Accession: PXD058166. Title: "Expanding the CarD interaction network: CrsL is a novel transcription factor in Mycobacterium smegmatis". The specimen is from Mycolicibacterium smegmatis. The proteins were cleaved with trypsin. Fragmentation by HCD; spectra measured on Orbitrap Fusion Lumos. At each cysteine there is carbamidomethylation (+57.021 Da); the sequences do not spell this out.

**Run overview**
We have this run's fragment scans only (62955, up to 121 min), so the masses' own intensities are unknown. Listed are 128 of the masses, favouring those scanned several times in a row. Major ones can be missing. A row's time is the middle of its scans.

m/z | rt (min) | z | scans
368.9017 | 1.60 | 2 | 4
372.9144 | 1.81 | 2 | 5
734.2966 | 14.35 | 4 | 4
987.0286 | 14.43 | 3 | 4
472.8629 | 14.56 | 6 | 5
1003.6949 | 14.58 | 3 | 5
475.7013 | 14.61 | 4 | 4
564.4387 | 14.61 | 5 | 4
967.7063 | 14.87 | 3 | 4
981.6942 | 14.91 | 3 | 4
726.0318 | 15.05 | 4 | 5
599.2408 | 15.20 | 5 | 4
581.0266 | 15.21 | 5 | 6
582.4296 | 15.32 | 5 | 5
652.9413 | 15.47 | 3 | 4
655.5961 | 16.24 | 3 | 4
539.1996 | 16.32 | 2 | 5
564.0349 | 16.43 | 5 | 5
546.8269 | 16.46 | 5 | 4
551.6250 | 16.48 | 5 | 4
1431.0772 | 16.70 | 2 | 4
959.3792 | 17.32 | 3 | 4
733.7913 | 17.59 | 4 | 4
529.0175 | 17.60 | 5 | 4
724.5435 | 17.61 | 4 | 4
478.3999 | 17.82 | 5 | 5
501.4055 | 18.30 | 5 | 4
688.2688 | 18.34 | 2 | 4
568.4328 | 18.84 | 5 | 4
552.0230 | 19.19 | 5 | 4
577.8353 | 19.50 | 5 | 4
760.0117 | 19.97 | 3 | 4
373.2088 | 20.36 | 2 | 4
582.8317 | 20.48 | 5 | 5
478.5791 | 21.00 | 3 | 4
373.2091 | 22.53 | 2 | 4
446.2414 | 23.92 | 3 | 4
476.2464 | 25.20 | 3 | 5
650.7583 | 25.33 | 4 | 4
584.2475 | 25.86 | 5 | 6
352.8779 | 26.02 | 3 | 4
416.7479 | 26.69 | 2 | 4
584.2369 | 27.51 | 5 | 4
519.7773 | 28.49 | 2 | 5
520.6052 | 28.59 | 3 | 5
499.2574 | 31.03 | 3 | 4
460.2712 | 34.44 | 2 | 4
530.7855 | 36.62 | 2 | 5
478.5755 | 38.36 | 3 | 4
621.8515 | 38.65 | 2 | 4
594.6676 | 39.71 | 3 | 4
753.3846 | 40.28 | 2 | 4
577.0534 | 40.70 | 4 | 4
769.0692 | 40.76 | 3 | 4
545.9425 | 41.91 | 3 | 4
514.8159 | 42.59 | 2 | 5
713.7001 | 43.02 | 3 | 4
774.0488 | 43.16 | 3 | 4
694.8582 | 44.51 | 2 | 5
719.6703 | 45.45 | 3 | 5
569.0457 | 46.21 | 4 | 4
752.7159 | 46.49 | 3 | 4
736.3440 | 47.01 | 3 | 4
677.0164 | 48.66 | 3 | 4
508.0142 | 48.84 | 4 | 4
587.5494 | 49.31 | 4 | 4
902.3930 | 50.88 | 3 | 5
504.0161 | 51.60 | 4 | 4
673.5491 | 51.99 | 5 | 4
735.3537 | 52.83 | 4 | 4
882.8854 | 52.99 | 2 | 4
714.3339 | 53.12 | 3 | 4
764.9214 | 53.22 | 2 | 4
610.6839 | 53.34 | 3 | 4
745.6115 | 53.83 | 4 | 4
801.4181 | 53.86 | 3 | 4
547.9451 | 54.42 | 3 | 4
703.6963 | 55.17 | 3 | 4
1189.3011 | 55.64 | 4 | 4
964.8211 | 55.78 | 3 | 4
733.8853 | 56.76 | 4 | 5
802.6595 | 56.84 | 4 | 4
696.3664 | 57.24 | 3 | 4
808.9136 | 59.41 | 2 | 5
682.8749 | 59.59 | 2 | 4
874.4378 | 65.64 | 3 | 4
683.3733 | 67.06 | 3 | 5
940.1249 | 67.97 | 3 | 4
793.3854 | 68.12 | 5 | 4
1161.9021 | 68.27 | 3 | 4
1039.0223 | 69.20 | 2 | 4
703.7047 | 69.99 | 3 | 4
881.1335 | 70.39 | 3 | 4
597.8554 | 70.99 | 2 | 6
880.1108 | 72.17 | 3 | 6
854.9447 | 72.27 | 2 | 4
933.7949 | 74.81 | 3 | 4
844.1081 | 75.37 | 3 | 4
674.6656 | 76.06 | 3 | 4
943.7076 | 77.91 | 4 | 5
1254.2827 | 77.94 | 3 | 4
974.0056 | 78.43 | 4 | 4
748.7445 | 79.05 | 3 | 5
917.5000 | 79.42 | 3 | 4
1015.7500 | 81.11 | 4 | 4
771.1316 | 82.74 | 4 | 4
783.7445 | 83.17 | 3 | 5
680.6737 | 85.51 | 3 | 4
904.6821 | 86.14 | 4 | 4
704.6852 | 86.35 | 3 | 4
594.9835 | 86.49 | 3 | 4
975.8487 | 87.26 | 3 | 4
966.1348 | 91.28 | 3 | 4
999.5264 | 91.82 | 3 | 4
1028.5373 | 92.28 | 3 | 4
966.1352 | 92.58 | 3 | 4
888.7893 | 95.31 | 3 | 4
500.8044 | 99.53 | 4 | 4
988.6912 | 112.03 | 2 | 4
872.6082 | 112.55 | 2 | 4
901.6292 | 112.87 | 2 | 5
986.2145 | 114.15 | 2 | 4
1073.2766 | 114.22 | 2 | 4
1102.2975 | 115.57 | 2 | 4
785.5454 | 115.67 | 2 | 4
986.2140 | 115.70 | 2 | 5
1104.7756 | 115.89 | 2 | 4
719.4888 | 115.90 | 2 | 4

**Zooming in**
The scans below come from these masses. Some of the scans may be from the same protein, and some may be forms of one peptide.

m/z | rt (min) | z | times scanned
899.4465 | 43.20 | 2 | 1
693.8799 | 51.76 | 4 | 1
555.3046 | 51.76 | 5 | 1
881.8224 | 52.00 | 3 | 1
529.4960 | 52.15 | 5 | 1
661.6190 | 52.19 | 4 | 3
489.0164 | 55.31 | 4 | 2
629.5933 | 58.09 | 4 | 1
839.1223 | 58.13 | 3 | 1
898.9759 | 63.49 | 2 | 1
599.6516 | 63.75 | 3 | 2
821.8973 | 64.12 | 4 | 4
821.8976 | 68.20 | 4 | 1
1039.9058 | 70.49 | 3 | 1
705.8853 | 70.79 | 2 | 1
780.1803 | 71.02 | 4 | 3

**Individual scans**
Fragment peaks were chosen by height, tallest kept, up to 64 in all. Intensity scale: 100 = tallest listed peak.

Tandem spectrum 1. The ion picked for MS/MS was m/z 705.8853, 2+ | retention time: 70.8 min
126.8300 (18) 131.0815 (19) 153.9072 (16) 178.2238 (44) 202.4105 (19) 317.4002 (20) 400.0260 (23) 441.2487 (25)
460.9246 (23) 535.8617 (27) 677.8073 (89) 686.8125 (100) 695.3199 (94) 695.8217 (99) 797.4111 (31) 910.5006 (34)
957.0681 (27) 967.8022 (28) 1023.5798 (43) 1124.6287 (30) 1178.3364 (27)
Match: SAQTLLENLFFK, probability 90%
From: DNA-directed RNA polymerase subunit beta (rpoB, P60281)
Peak assignments:
131.0815: a2
441.2487: y3
797.4111: y6
910.5006: y7
1023.5798: y8
1124.6287: y9

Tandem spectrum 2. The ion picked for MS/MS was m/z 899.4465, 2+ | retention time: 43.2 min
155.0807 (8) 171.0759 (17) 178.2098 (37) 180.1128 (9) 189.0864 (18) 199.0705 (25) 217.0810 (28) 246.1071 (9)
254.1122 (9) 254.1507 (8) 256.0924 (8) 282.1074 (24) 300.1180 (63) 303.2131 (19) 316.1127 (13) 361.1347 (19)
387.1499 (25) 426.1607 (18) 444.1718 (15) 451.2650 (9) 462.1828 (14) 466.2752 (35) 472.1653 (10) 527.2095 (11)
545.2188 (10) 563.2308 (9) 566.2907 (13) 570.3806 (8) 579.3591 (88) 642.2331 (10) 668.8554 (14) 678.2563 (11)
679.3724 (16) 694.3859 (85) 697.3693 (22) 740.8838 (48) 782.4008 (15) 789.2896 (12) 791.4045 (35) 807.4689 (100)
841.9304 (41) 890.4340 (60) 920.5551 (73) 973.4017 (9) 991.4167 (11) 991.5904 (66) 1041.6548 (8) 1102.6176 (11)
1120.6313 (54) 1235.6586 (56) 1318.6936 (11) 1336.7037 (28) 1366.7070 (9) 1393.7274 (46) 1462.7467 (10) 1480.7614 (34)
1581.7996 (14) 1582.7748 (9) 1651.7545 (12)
Match: DTTSGTDEALLDIYRK, probability 99%
From: DNA-directed RNA polymerase subunit beta (rpoB, P60281)
Peak assignments:
189.0864: a2
199.0705: b2-H2O
217.0810: b2
246.1071: int TSG
300.1180: b3-H2O
303.2131: y2
316.1127: int DEA
361.1347: int SGTD
387.1499: b4-H2O
444.1718: b5-H2O
462.1828: b5
466.2752: y3
545.2188: b6-H2O
563.2308: b6
579.3591: y4
668.8554: y11 2+
678.2563: b7
694.3859: y5
697.3693: y12 2+
740.8838: y13 2+
782.4008: y14-H2O 2+
789.2896: b8-H2O
791.4045: y14 2+
807.4689: y6
841.9304: y15 2+
890.4340: prec-H2O 2+
920.5551: y7
973.4017: b10-H2O
991.4167: b10
991.5904: y8
1102.6176: y9-H2O
1120.6313: y9
1235.6586: y10
1318.6936: y11-H2O
1336.7037: y11
1393.7274: y12
1462.7467: y13-H2O
1480.7614: y13
1581.7996: y14

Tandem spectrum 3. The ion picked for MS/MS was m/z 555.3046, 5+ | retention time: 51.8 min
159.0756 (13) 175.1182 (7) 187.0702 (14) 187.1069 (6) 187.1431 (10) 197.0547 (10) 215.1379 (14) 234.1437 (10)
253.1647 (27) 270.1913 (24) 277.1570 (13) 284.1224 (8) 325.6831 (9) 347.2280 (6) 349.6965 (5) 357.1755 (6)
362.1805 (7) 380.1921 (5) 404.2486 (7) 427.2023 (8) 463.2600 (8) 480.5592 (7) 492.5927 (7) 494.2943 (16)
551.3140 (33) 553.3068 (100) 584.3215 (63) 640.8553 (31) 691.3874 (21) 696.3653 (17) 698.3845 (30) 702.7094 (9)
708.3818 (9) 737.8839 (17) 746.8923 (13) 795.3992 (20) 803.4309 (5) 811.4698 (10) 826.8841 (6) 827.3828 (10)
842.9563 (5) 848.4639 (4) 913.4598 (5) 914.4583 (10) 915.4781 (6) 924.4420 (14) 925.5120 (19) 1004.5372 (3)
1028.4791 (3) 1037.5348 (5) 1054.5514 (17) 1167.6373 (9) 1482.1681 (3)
Match: LRPGEPPTKESAQTLLENLFFKEK, probability 99%
From: DNA-directed RNA polymerase subunit beta (rpoB, P60281)
Peak assignments:
159.0756: int SA
175.1182: b3-H2O 2+
187.0702: int GE
187.1431: int TL-CO
215.1379: int TL
253.1647: b2-NH3
270.1913: b2
277.1570: b5 2+
284.1224: int PGE
325.6831: b6 2+
349.6965: y5 2+
357.1755: int LEN
404.2486: y3
463.2600: y7 2+
551.3140: y4
553.3068: b5
584.3215: y9 2+
691.3874: y11 2+
696.3653: b13 2+
698.3845: y5
708.3818: y18 3+
737.8839: b14-H2O 2+
746.8923: b14 2+
803.4309: b15 2+
811.4698: y6
848.4639: b8
925.5120: y7
1004.5372: y17-H2O 2+
1037.5348: y8-NH3
1054.5514: y8
1167.6373: y9

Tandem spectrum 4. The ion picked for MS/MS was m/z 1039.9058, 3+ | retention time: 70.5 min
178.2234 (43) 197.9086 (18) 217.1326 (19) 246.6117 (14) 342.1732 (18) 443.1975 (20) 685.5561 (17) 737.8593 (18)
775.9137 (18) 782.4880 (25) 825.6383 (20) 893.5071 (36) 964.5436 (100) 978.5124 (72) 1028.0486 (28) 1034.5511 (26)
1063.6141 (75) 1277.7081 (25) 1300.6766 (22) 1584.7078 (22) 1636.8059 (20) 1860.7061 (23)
Match: KLGLNAGKPITSSTLTEEDVVATIEYLVR, probability 60%
From: DNA-directed RNA polymerase subunit beta (rpoB, P60281), if the peptide is right
Peak assignments:
782.4880: b8
893.5071: y7
964.5436: y8
978.5124: b19 2+
1028.0486: b20 2+
1063.6141: y9
1277.7081: y11

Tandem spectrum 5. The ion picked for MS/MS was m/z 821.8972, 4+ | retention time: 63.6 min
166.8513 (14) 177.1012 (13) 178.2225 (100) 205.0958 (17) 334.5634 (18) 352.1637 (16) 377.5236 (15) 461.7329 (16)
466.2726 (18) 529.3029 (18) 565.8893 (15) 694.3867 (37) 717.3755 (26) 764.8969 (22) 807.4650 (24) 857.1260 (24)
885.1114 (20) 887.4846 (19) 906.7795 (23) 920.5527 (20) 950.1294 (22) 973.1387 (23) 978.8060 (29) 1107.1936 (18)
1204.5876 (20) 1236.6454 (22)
Match: FGFSEIM[Oxidation]MGTLEKDTTSGTDEALLDIYRK, probability 30%; FGFSEIMM[Oxidation]GTLEKDTTSGTDEALLDIYRK, probability 30%
From: DNA-directed RNA polymerase subunit beta (rpoB, P60281), if the peptide is right
Peak assignments, assuming the first:
177.1012: a2
205.0958: b2
352.1637: b3
466.2726: y3
694.3867: y5
807.4650: y6
920.5527: y7

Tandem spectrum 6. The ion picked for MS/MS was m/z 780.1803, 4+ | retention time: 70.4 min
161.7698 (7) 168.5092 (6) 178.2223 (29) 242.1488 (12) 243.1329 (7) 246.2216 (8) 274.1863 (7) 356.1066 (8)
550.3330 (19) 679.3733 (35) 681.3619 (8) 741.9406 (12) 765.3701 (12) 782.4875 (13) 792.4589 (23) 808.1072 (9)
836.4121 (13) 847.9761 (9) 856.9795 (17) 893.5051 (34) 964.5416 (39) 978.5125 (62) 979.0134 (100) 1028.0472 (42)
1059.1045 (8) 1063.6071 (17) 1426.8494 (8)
Match: KLGLNAGKPITSSTLTEEDVVATIEYLVR, probability 90%
From: DNA-directed RNA polymerase subunit beta (rpoB, P60281)
Peak assignments:
243.1329: int IE
274.1863: y2
550.3330: y4
679.3733: y5
782.4875: b8
792.4589: y6
893.5051: y7
964.5416: y8
978.5125: b19 2+
979.0134: b19 2+ 13C
1028.0472: b20 2+
1063.6071: y9

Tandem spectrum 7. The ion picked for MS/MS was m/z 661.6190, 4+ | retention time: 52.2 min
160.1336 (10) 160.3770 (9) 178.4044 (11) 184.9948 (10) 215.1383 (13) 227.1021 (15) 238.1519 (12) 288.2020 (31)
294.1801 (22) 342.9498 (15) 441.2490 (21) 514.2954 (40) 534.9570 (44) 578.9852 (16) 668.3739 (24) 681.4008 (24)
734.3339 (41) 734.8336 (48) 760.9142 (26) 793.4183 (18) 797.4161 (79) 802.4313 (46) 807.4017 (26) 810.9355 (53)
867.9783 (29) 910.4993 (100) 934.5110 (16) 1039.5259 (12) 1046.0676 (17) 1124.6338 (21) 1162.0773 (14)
Against scan 1, the neutral mass is about 1232.69 Da heavier. Shared peaks include that scan's y3, y6, y7 and y9.
Match: KLRPGEPPTKESAQTLLENLFFK, probability 90%
From: DNA-directed RNA polymerase subunit beta (rpoB, P60281)
Peak assignments:
215.1383: int TL
227.1021: int EP
294.1801: y2
441.2490: y3
668.3739: y5
681.4008: b6
797.4161: y6
810.9355: b15 2+
910.4993: y7
1124.6338: y9

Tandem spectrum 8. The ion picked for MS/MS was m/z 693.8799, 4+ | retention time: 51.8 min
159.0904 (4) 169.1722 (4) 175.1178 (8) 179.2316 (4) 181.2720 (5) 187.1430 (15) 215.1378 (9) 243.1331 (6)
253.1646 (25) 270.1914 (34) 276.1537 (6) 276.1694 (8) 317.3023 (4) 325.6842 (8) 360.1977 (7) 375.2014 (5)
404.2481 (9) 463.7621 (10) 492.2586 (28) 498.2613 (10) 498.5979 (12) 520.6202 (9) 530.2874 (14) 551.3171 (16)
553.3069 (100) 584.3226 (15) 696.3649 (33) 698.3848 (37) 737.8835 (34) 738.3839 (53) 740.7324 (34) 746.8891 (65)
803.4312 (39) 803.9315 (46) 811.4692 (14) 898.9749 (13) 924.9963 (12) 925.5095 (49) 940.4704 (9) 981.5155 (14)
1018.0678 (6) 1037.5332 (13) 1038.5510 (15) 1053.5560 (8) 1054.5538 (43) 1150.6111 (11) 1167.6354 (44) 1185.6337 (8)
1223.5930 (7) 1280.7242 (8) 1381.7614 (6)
The same neutral mass as scan 3, at another charge and at about the same time. Recurring here: that scan's y3, y4, y5, y6, y7, y8, y9 and y9 2+.
Match: LRPGEPPTKESAQTLLENLFFKEK, probability 99%
From: DNA-directed RNA polymerase subunit beta (rpoB, P60281)
Peak assignments:
175.1178: b3-H2O 2+
187.1430: int TL-CO
215.1378: int TL
243.1331: int LE
253.1646: b2-NH3
270.1914: b2
276.1537: y2
276.1694: int FK
325.6842: b6 2+
375.2014: int NLF
404.2481: y3
498.2613: b14 3+
498.5979: b14 3+ 13C
551.3171: y4
553.3069: b5
584.3226: y9 2+
696.3649: b13 2+
698.3848: y5
737.8835: b14-H2O 2+
738.3839: b14-H2O 2+ 13C
740.7324: y19 3+
746.8891: b14 2+
803.4312: b15 2+
803.9315: b15 2+ 13C
811.4692: y6
898.9749: y15 2+
925.5095: y7
981.5155: b18 2+
1037.5332: y8-NH3
1053.5560: y18-NH3 2+
1054.5538: y8
1150.6111: y9-NH3
1167.6354: y9
1280.7242: y10
1381.7614: y11

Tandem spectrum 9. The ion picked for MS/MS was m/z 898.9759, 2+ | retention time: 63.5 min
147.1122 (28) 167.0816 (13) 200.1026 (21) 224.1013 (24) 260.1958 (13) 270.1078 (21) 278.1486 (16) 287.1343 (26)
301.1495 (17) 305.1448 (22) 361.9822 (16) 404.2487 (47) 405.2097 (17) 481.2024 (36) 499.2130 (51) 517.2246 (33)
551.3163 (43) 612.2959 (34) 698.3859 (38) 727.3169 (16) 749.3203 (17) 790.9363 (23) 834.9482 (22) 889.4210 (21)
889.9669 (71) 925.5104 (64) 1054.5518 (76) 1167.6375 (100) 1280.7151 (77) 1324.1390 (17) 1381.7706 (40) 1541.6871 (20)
Against scan 3, the neutral mass is about 975.55 Da lighter. Shared peaks include scan 3's y3, y4, y5, y7, y8 and y9.
Match: ESAQTLLENLFFKEK, probability 99%
From: DNA-directed RNA polymerase subunit beta (rpoB, P60281)
Peak assignments:
147.1122: y1
200.1026: int AQ
270.1078: b3-H2O
287.1343: int SAQ
301.1495: int AQT
404.2487: y3
405.2097: int FKE
499.2130: b5-H2O
517.2246: b5
551.3163: y4
612.2959: b6-H2O
698.3859: y5
790.9363: y13 2+
889.9669: prec-H2O 2+
925.5104: y7
1054.5518: y8
1167.6375: y9
1280.7151: y10
1381.7706: y11

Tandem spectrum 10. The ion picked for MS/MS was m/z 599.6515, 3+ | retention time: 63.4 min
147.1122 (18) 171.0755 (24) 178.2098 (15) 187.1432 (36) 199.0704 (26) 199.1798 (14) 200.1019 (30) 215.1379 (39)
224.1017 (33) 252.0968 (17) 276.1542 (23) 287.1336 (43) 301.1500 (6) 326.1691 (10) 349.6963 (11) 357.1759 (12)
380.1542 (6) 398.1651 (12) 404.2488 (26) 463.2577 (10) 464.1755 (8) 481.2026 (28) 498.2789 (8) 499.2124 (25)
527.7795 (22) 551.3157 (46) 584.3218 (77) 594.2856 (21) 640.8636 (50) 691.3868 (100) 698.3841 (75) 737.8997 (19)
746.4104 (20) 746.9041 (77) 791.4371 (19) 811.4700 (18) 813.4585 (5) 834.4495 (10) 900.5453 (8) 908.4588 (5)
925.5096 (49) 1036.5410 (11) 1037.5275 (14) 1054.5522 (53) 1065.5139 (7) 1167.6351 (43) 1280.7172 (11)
Same neutral mass as scan 9, at another charge and at about the same time. Shared peaks include scan 9's y1, y3, y4, y5, y7, y8, y9 and y10.
Match: ESAQTLLENLFFKEK, probability 99%
From: DNA-directed RNA polymerase subunit beta (rpoB, P60281)
Peak assignments:
147.1122: y1
187.1432: int TL-CO
199.0704: b2-H2O
200.1019: int AQ
215.1379: int TL
276.1542: y2
287.1336: int SAQ
301.1500: int AQT
349.6963: y5 2+
357.1759: int LEN
398.1651: b4-H2O
404.2488: y3
463.2577: y7 2+
499.2124: b5-H2O
527.7795: y8 2+
551.3157: y4
584.3218: y9 2+
640.8636: y10 2+
691.3868: y11 2+
698.3841: y5
746.4104: y12-H2O 2+
746.9041: y12-NH3 2+
811.4700: y6
834.4495: y14 2+
925.5096: y7
1036.5410: y8-H2O
1037.5275: y8-NH3
1054.5522: y8
1167.6351: y9
1280.7172: y10

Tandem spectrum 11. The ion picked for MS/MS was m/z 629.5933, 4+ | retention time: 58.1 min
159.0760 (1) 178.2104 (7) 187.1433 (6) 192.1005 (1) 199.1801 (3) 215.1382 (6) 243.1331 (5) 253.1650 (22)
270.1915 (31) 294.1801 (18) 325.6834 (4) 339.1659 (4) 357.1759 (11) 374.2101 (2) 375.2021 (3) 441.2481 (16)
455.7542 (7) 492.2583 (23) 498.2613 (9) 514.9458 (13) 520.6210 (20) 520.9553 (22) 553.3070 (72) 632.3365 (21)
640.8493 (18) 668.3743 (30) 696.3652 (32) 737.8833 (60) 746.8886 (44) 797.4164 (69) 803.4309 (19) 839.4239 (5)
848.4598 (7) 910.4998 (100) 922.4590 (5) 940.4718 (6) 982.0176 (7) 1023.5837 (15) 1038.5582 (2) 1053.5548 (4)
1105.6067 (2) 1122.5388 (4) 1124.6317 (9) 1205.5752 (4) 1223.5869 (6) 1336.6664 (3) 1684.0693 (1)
Relative to scan 7, this peptide measures about 128.10 Da lighter. Shared peaks include that scan's y2, y3, y5, y6, y7 and y9. Shifted by that mass, divided by the ion's charge: scan 7's b6 to 553.3070 (b5 here), b15 2+ to 746.8886 (b14 2+ here).
Match: LRPGEPPTKESAQTLLENLFFK, probability 99%
From: DNA-directed RNA polymerase subunit beta (rpoB, P60281)
Peak assignments:
159.0760: int SA
187.1433: int TL-CO
215.1382: int TL
243.1331: int LE
253.1650: b2-NH3
270.1915: b2
294.1801: y2
325.6834: b6 2+
339.1659: int LEN-H2O
357.1759: int LEN
374.2101: b7 2+
375.2021: int NLF
441.2481: y3
455.7542: y7 2+
498.2613: b14 3+
553.3070: b5
632.3365: b12 2+
668.3743: y5
696.3652: b13 2+
737.8833: b14-H2O 2+
746.8886: b14 2+
797.4164: y6
803.4309: b15 2+
848.4598: b8
910.4998: y7
1023.5837: y8
1124.6317: y9

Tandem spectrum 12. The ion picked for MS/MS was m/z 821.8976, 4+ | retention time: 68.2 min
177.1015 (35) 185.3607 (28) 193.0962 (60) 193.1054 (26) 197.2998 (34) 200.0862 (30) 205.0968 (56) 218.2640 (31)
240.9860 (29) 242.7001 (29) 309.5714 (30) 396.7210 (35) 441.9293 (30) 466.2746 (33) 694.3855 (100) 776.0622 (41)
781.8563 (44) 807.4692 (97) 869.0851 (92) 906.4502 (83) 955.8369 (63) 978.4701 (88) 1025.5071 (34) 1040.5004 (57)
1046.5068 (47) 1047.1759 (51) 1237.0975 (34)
Relative to scan 2, the neutral mass is about 1486.68 Da heavier. The peaks in common include scan 2's y3, y5 and y6.
Match: FGFSEIMM[Oxidation]GTLEKDTTSGTDEALLDIYRK, probability 70%; FGFSEIM[Oxidation]MGTLEKDTTSGTDEALLDIYRK, probability 20%
From: DNA-directed RNA polymerase subunit beta (rpoB, P60281)
Peak assignments, assuming the first:
177.1015: a2
205.0968: b2
466.2746: y3
694.3855: y5
776.0622: y21 3+
807.4692: y6
906.4502: y24 3+
978.4701: y26 3+
1046.5068: y28 3+
1237.0975: y22 2+

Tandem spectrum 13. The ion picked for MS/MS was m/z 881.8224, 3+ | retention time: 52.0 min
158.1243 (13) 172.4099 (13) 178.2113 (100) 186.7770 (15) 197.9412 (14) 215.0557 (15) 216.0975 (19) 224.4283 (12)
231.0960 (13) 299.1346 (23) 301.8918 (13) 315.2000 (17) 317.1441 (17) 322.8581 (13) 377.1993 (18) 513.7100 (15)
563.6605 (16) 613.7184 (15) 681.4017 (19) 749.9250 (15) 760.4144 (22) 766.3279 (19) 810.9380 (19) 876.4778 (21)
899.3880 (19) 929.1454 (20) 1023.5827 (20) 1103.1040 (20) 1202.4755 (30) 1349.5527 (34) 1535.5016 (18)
Relative to scan 11, the neutral mass is about 128.10 Da heavier. The peaks in common include scan 11's y8. Moved by the same mass, divided by the ion's charge: that scan's b5 to 681.4017 (b6 here), b13 2+ to 760.4144 (b14 2+ here), b14 2+ to 810.9380 (b15 2+ here).
Match: KLRPGEPPTKESAQTLLENLFFK, probability 60%
From: DNA-directed RNA polymerase subunit beta (rpoB, P60281), if the peptide is right
Peak assignments:
681.4017: b6
760.4144: b14 2+
810.9380: b15 2+
876.4778: y15-NH3 2+
1023.5827: y8

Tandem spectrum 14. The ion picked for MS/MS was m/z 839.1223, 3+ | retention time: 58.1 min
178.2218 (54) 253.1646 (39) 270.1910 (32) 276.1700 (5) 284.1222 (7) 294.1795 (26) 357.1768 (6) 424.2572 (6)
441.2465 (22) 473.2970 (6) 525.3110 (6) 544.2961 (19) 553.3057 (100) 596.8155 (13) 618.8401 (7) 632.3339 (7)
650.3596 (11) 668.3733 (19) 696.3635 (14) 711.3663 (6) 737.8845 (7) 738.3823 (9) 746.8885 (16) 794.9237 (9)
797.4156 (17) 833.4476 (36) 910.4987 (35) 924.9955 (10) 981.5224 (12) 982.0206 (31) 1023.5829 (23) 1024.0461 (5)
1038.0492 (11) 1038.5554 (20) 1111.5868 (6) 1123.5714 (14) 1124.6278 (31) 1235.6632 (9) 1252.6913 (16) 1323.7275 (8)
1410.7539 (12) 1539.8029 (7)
The same neutral mass as scan 11, in a different charge state and at about the same time. Recurring here: scan 11's b14 2+, y2, y3, y5, y6, y7, y8 and y9.
Match: LRPGEPPTKESAQTLLENLFFK, probability 99%
From: DNA-directed RNA polymerase subunit beta (rpoB, P60281)
Peak assignments:
253.1646: b2-NH3
270.1910: b2
276.1700: y2-H2O
284.1222: int PGE
294.1795: y2
357.1768: int LEN
441.2465: y3
525.3110: a5
544.2961: b10-H2O 2+
553.3057: b5
596.8155: b11 2+
632.3339: b12 2+
650.3596: b6
668.3733: y5
696.3635: b13 2+
737.8845: b14-H2O 2+
738.3823: b14-H2O 2+ 13C
746.8885: b14 2+
797.4156: y6
833.4476: prec-NH3 3+
910.4987: y7
982.0206: y17 2+
1023.5829: y8
1038.0492: b19 2+
1038.5554: b19 2+ 13C
1111.5868: b20 2+
1124.6278: y9
1235.6632: y10-NH3
1252.6913: y10
1323.7275: y11
1410.7539: y12
1539.8029: y13

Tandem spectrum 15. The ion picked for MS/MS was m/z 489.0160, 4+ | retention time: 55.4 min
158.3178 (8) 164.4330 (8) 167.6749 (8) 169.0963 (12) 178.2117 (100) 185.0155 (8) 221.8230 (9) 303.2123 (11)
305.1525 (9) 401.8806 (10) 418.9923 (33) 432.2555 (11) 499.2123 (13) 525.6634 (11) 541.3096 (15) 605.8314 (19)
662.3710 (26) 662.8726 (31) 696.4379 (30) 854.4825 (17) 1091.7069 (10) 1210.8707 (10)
Against scan 10, the neutral mass is about 156.10 Da heavier. Moved by the same mass, divided by the ion's charge: scan 10's y1 to 303.2123 (y2 here), y2 to 432.2555 (y3 here), y5 to 854.4825 (y6 here), y7 2+ to 541.3096 (y8 2+ here), y8 2+ to 605.8314 (y9 2+ here).
Match: ESAQTLLENLFFKEKR, probability 90%
From: DNA-directed RNA polymerase subunit beta (rpoB, P60281)
Peak assignments:
303.2123: y2
432.2555: y3
499.2123: b5-H2O
541.3096: y8 2+
605.8314: y9 2+
662.3710: y10 2+
662.8726: y10 2+ 13C
854.4825: y6

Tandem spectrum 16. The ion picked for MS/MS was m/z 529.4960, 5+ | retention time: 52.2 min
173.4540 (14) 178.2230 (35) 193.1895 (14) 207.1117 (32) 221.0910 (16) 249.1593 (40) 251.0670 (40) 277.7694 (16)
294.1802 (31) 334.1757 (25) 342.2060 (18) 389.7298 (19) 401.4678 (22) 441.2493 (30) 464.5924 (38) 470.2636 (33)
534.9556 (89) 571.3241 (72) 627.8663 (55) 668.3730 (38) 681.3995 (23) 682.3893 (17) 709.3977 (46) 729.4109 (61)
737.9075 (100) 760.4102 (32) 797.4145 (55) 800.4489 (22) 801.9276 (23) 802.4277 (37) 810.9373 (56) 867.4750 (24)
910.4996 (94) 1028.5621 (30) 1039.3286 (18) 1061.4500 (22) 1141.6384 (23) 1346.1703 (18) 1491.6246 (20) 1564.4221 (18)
The same neutral mass as scan 7, in a different charge state and at about the same time. Shared peaks include scan 7's b6, b15 2+, y2, y3, y5, y6 and y7.
Match: KLRPGEPPTKESAQTLLENLFFK, probability 90%
From: DNA-directed RNA polymerase subunit beta (rpoB, P60281)
Peak assignments:
294.1802: y2
389.7298: b7 2+
441.2493: y3
464.5924: b13 3+
668.3730: y5
681.3995: b6
760.4102: b14 2+
797.4145: y6
801.9276: b15-H2O 2+
802.4277: b15-NH3 2+
810.9373: b15 2+
867.4750: b16 2+
910.4996: y7

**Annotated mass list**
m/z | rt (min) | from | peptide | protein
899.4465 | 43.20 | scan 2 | DTTSGTDEALLDIYRK | rpoB
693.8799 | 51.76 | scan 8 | LRPGEPPTKESAQTLLENLFFKEK | rpoB
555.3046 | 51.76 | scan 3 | LRPGEPPTKESAQTLLENLFFKEK | rpoB
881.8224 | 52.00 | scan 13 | KLRPGEPPTKESAQTLLENLFFK (uncertain) | rpoB, if the peptide is right
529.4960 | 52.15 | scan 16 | KLRPGEPPTKESAQTLLENLFFK | rpoB
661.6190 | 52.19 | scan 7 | KLRPGEPPTKESAQTLLENLFFK | rpoB
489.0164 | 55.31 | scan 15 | ESAQTLLENLFFKEKR | rpoB
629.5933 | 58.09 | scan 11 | LRPGEPPTKESAQTLLENLFFK | rpoB
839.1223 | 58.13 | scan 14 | LRPGEPPTKESAQTLLENLFFK | rpoB
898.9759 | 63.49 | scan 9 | ESAQTLLENLFFKEK | rpoB
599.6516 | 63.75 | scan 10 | ESAQTLLENLFFKEK | rpoB
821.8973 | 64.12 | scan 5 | FGFSEIM[Oxidation]MGTLEKDTTSGTDEALLDIYRK (only a guess) | rpoB, if the peptide is right
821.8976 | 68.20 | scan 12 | FGFSEIMM[Oxidation]GTLEKDTTSGTDEALLDIYRK (site uncertain) | rpoB
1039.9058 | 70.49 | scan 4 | KLGLNAGKPITSSTLTEEDVVATIEYLVR (uncertain) | rpoB, if the peptide is right
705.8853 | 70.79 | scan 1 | SAQTLLENLFFK | rpoB
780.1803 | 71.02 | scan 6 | KLGLNAGKPITSSTLTEEDVVATIEYLVR | rpoB

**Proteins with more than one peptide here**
- Scans 1, 2, 3, 6, 7, 8, 9, 10, 11, 12, 14, 15 and 16: 9 peptides of DNA-directed RNA polymerase subunit beta (rpoB, P60281). These scans cover residues 243-296 and 310-338 of its 1169 residues. Scans 4, 5 and 13 may belong here too.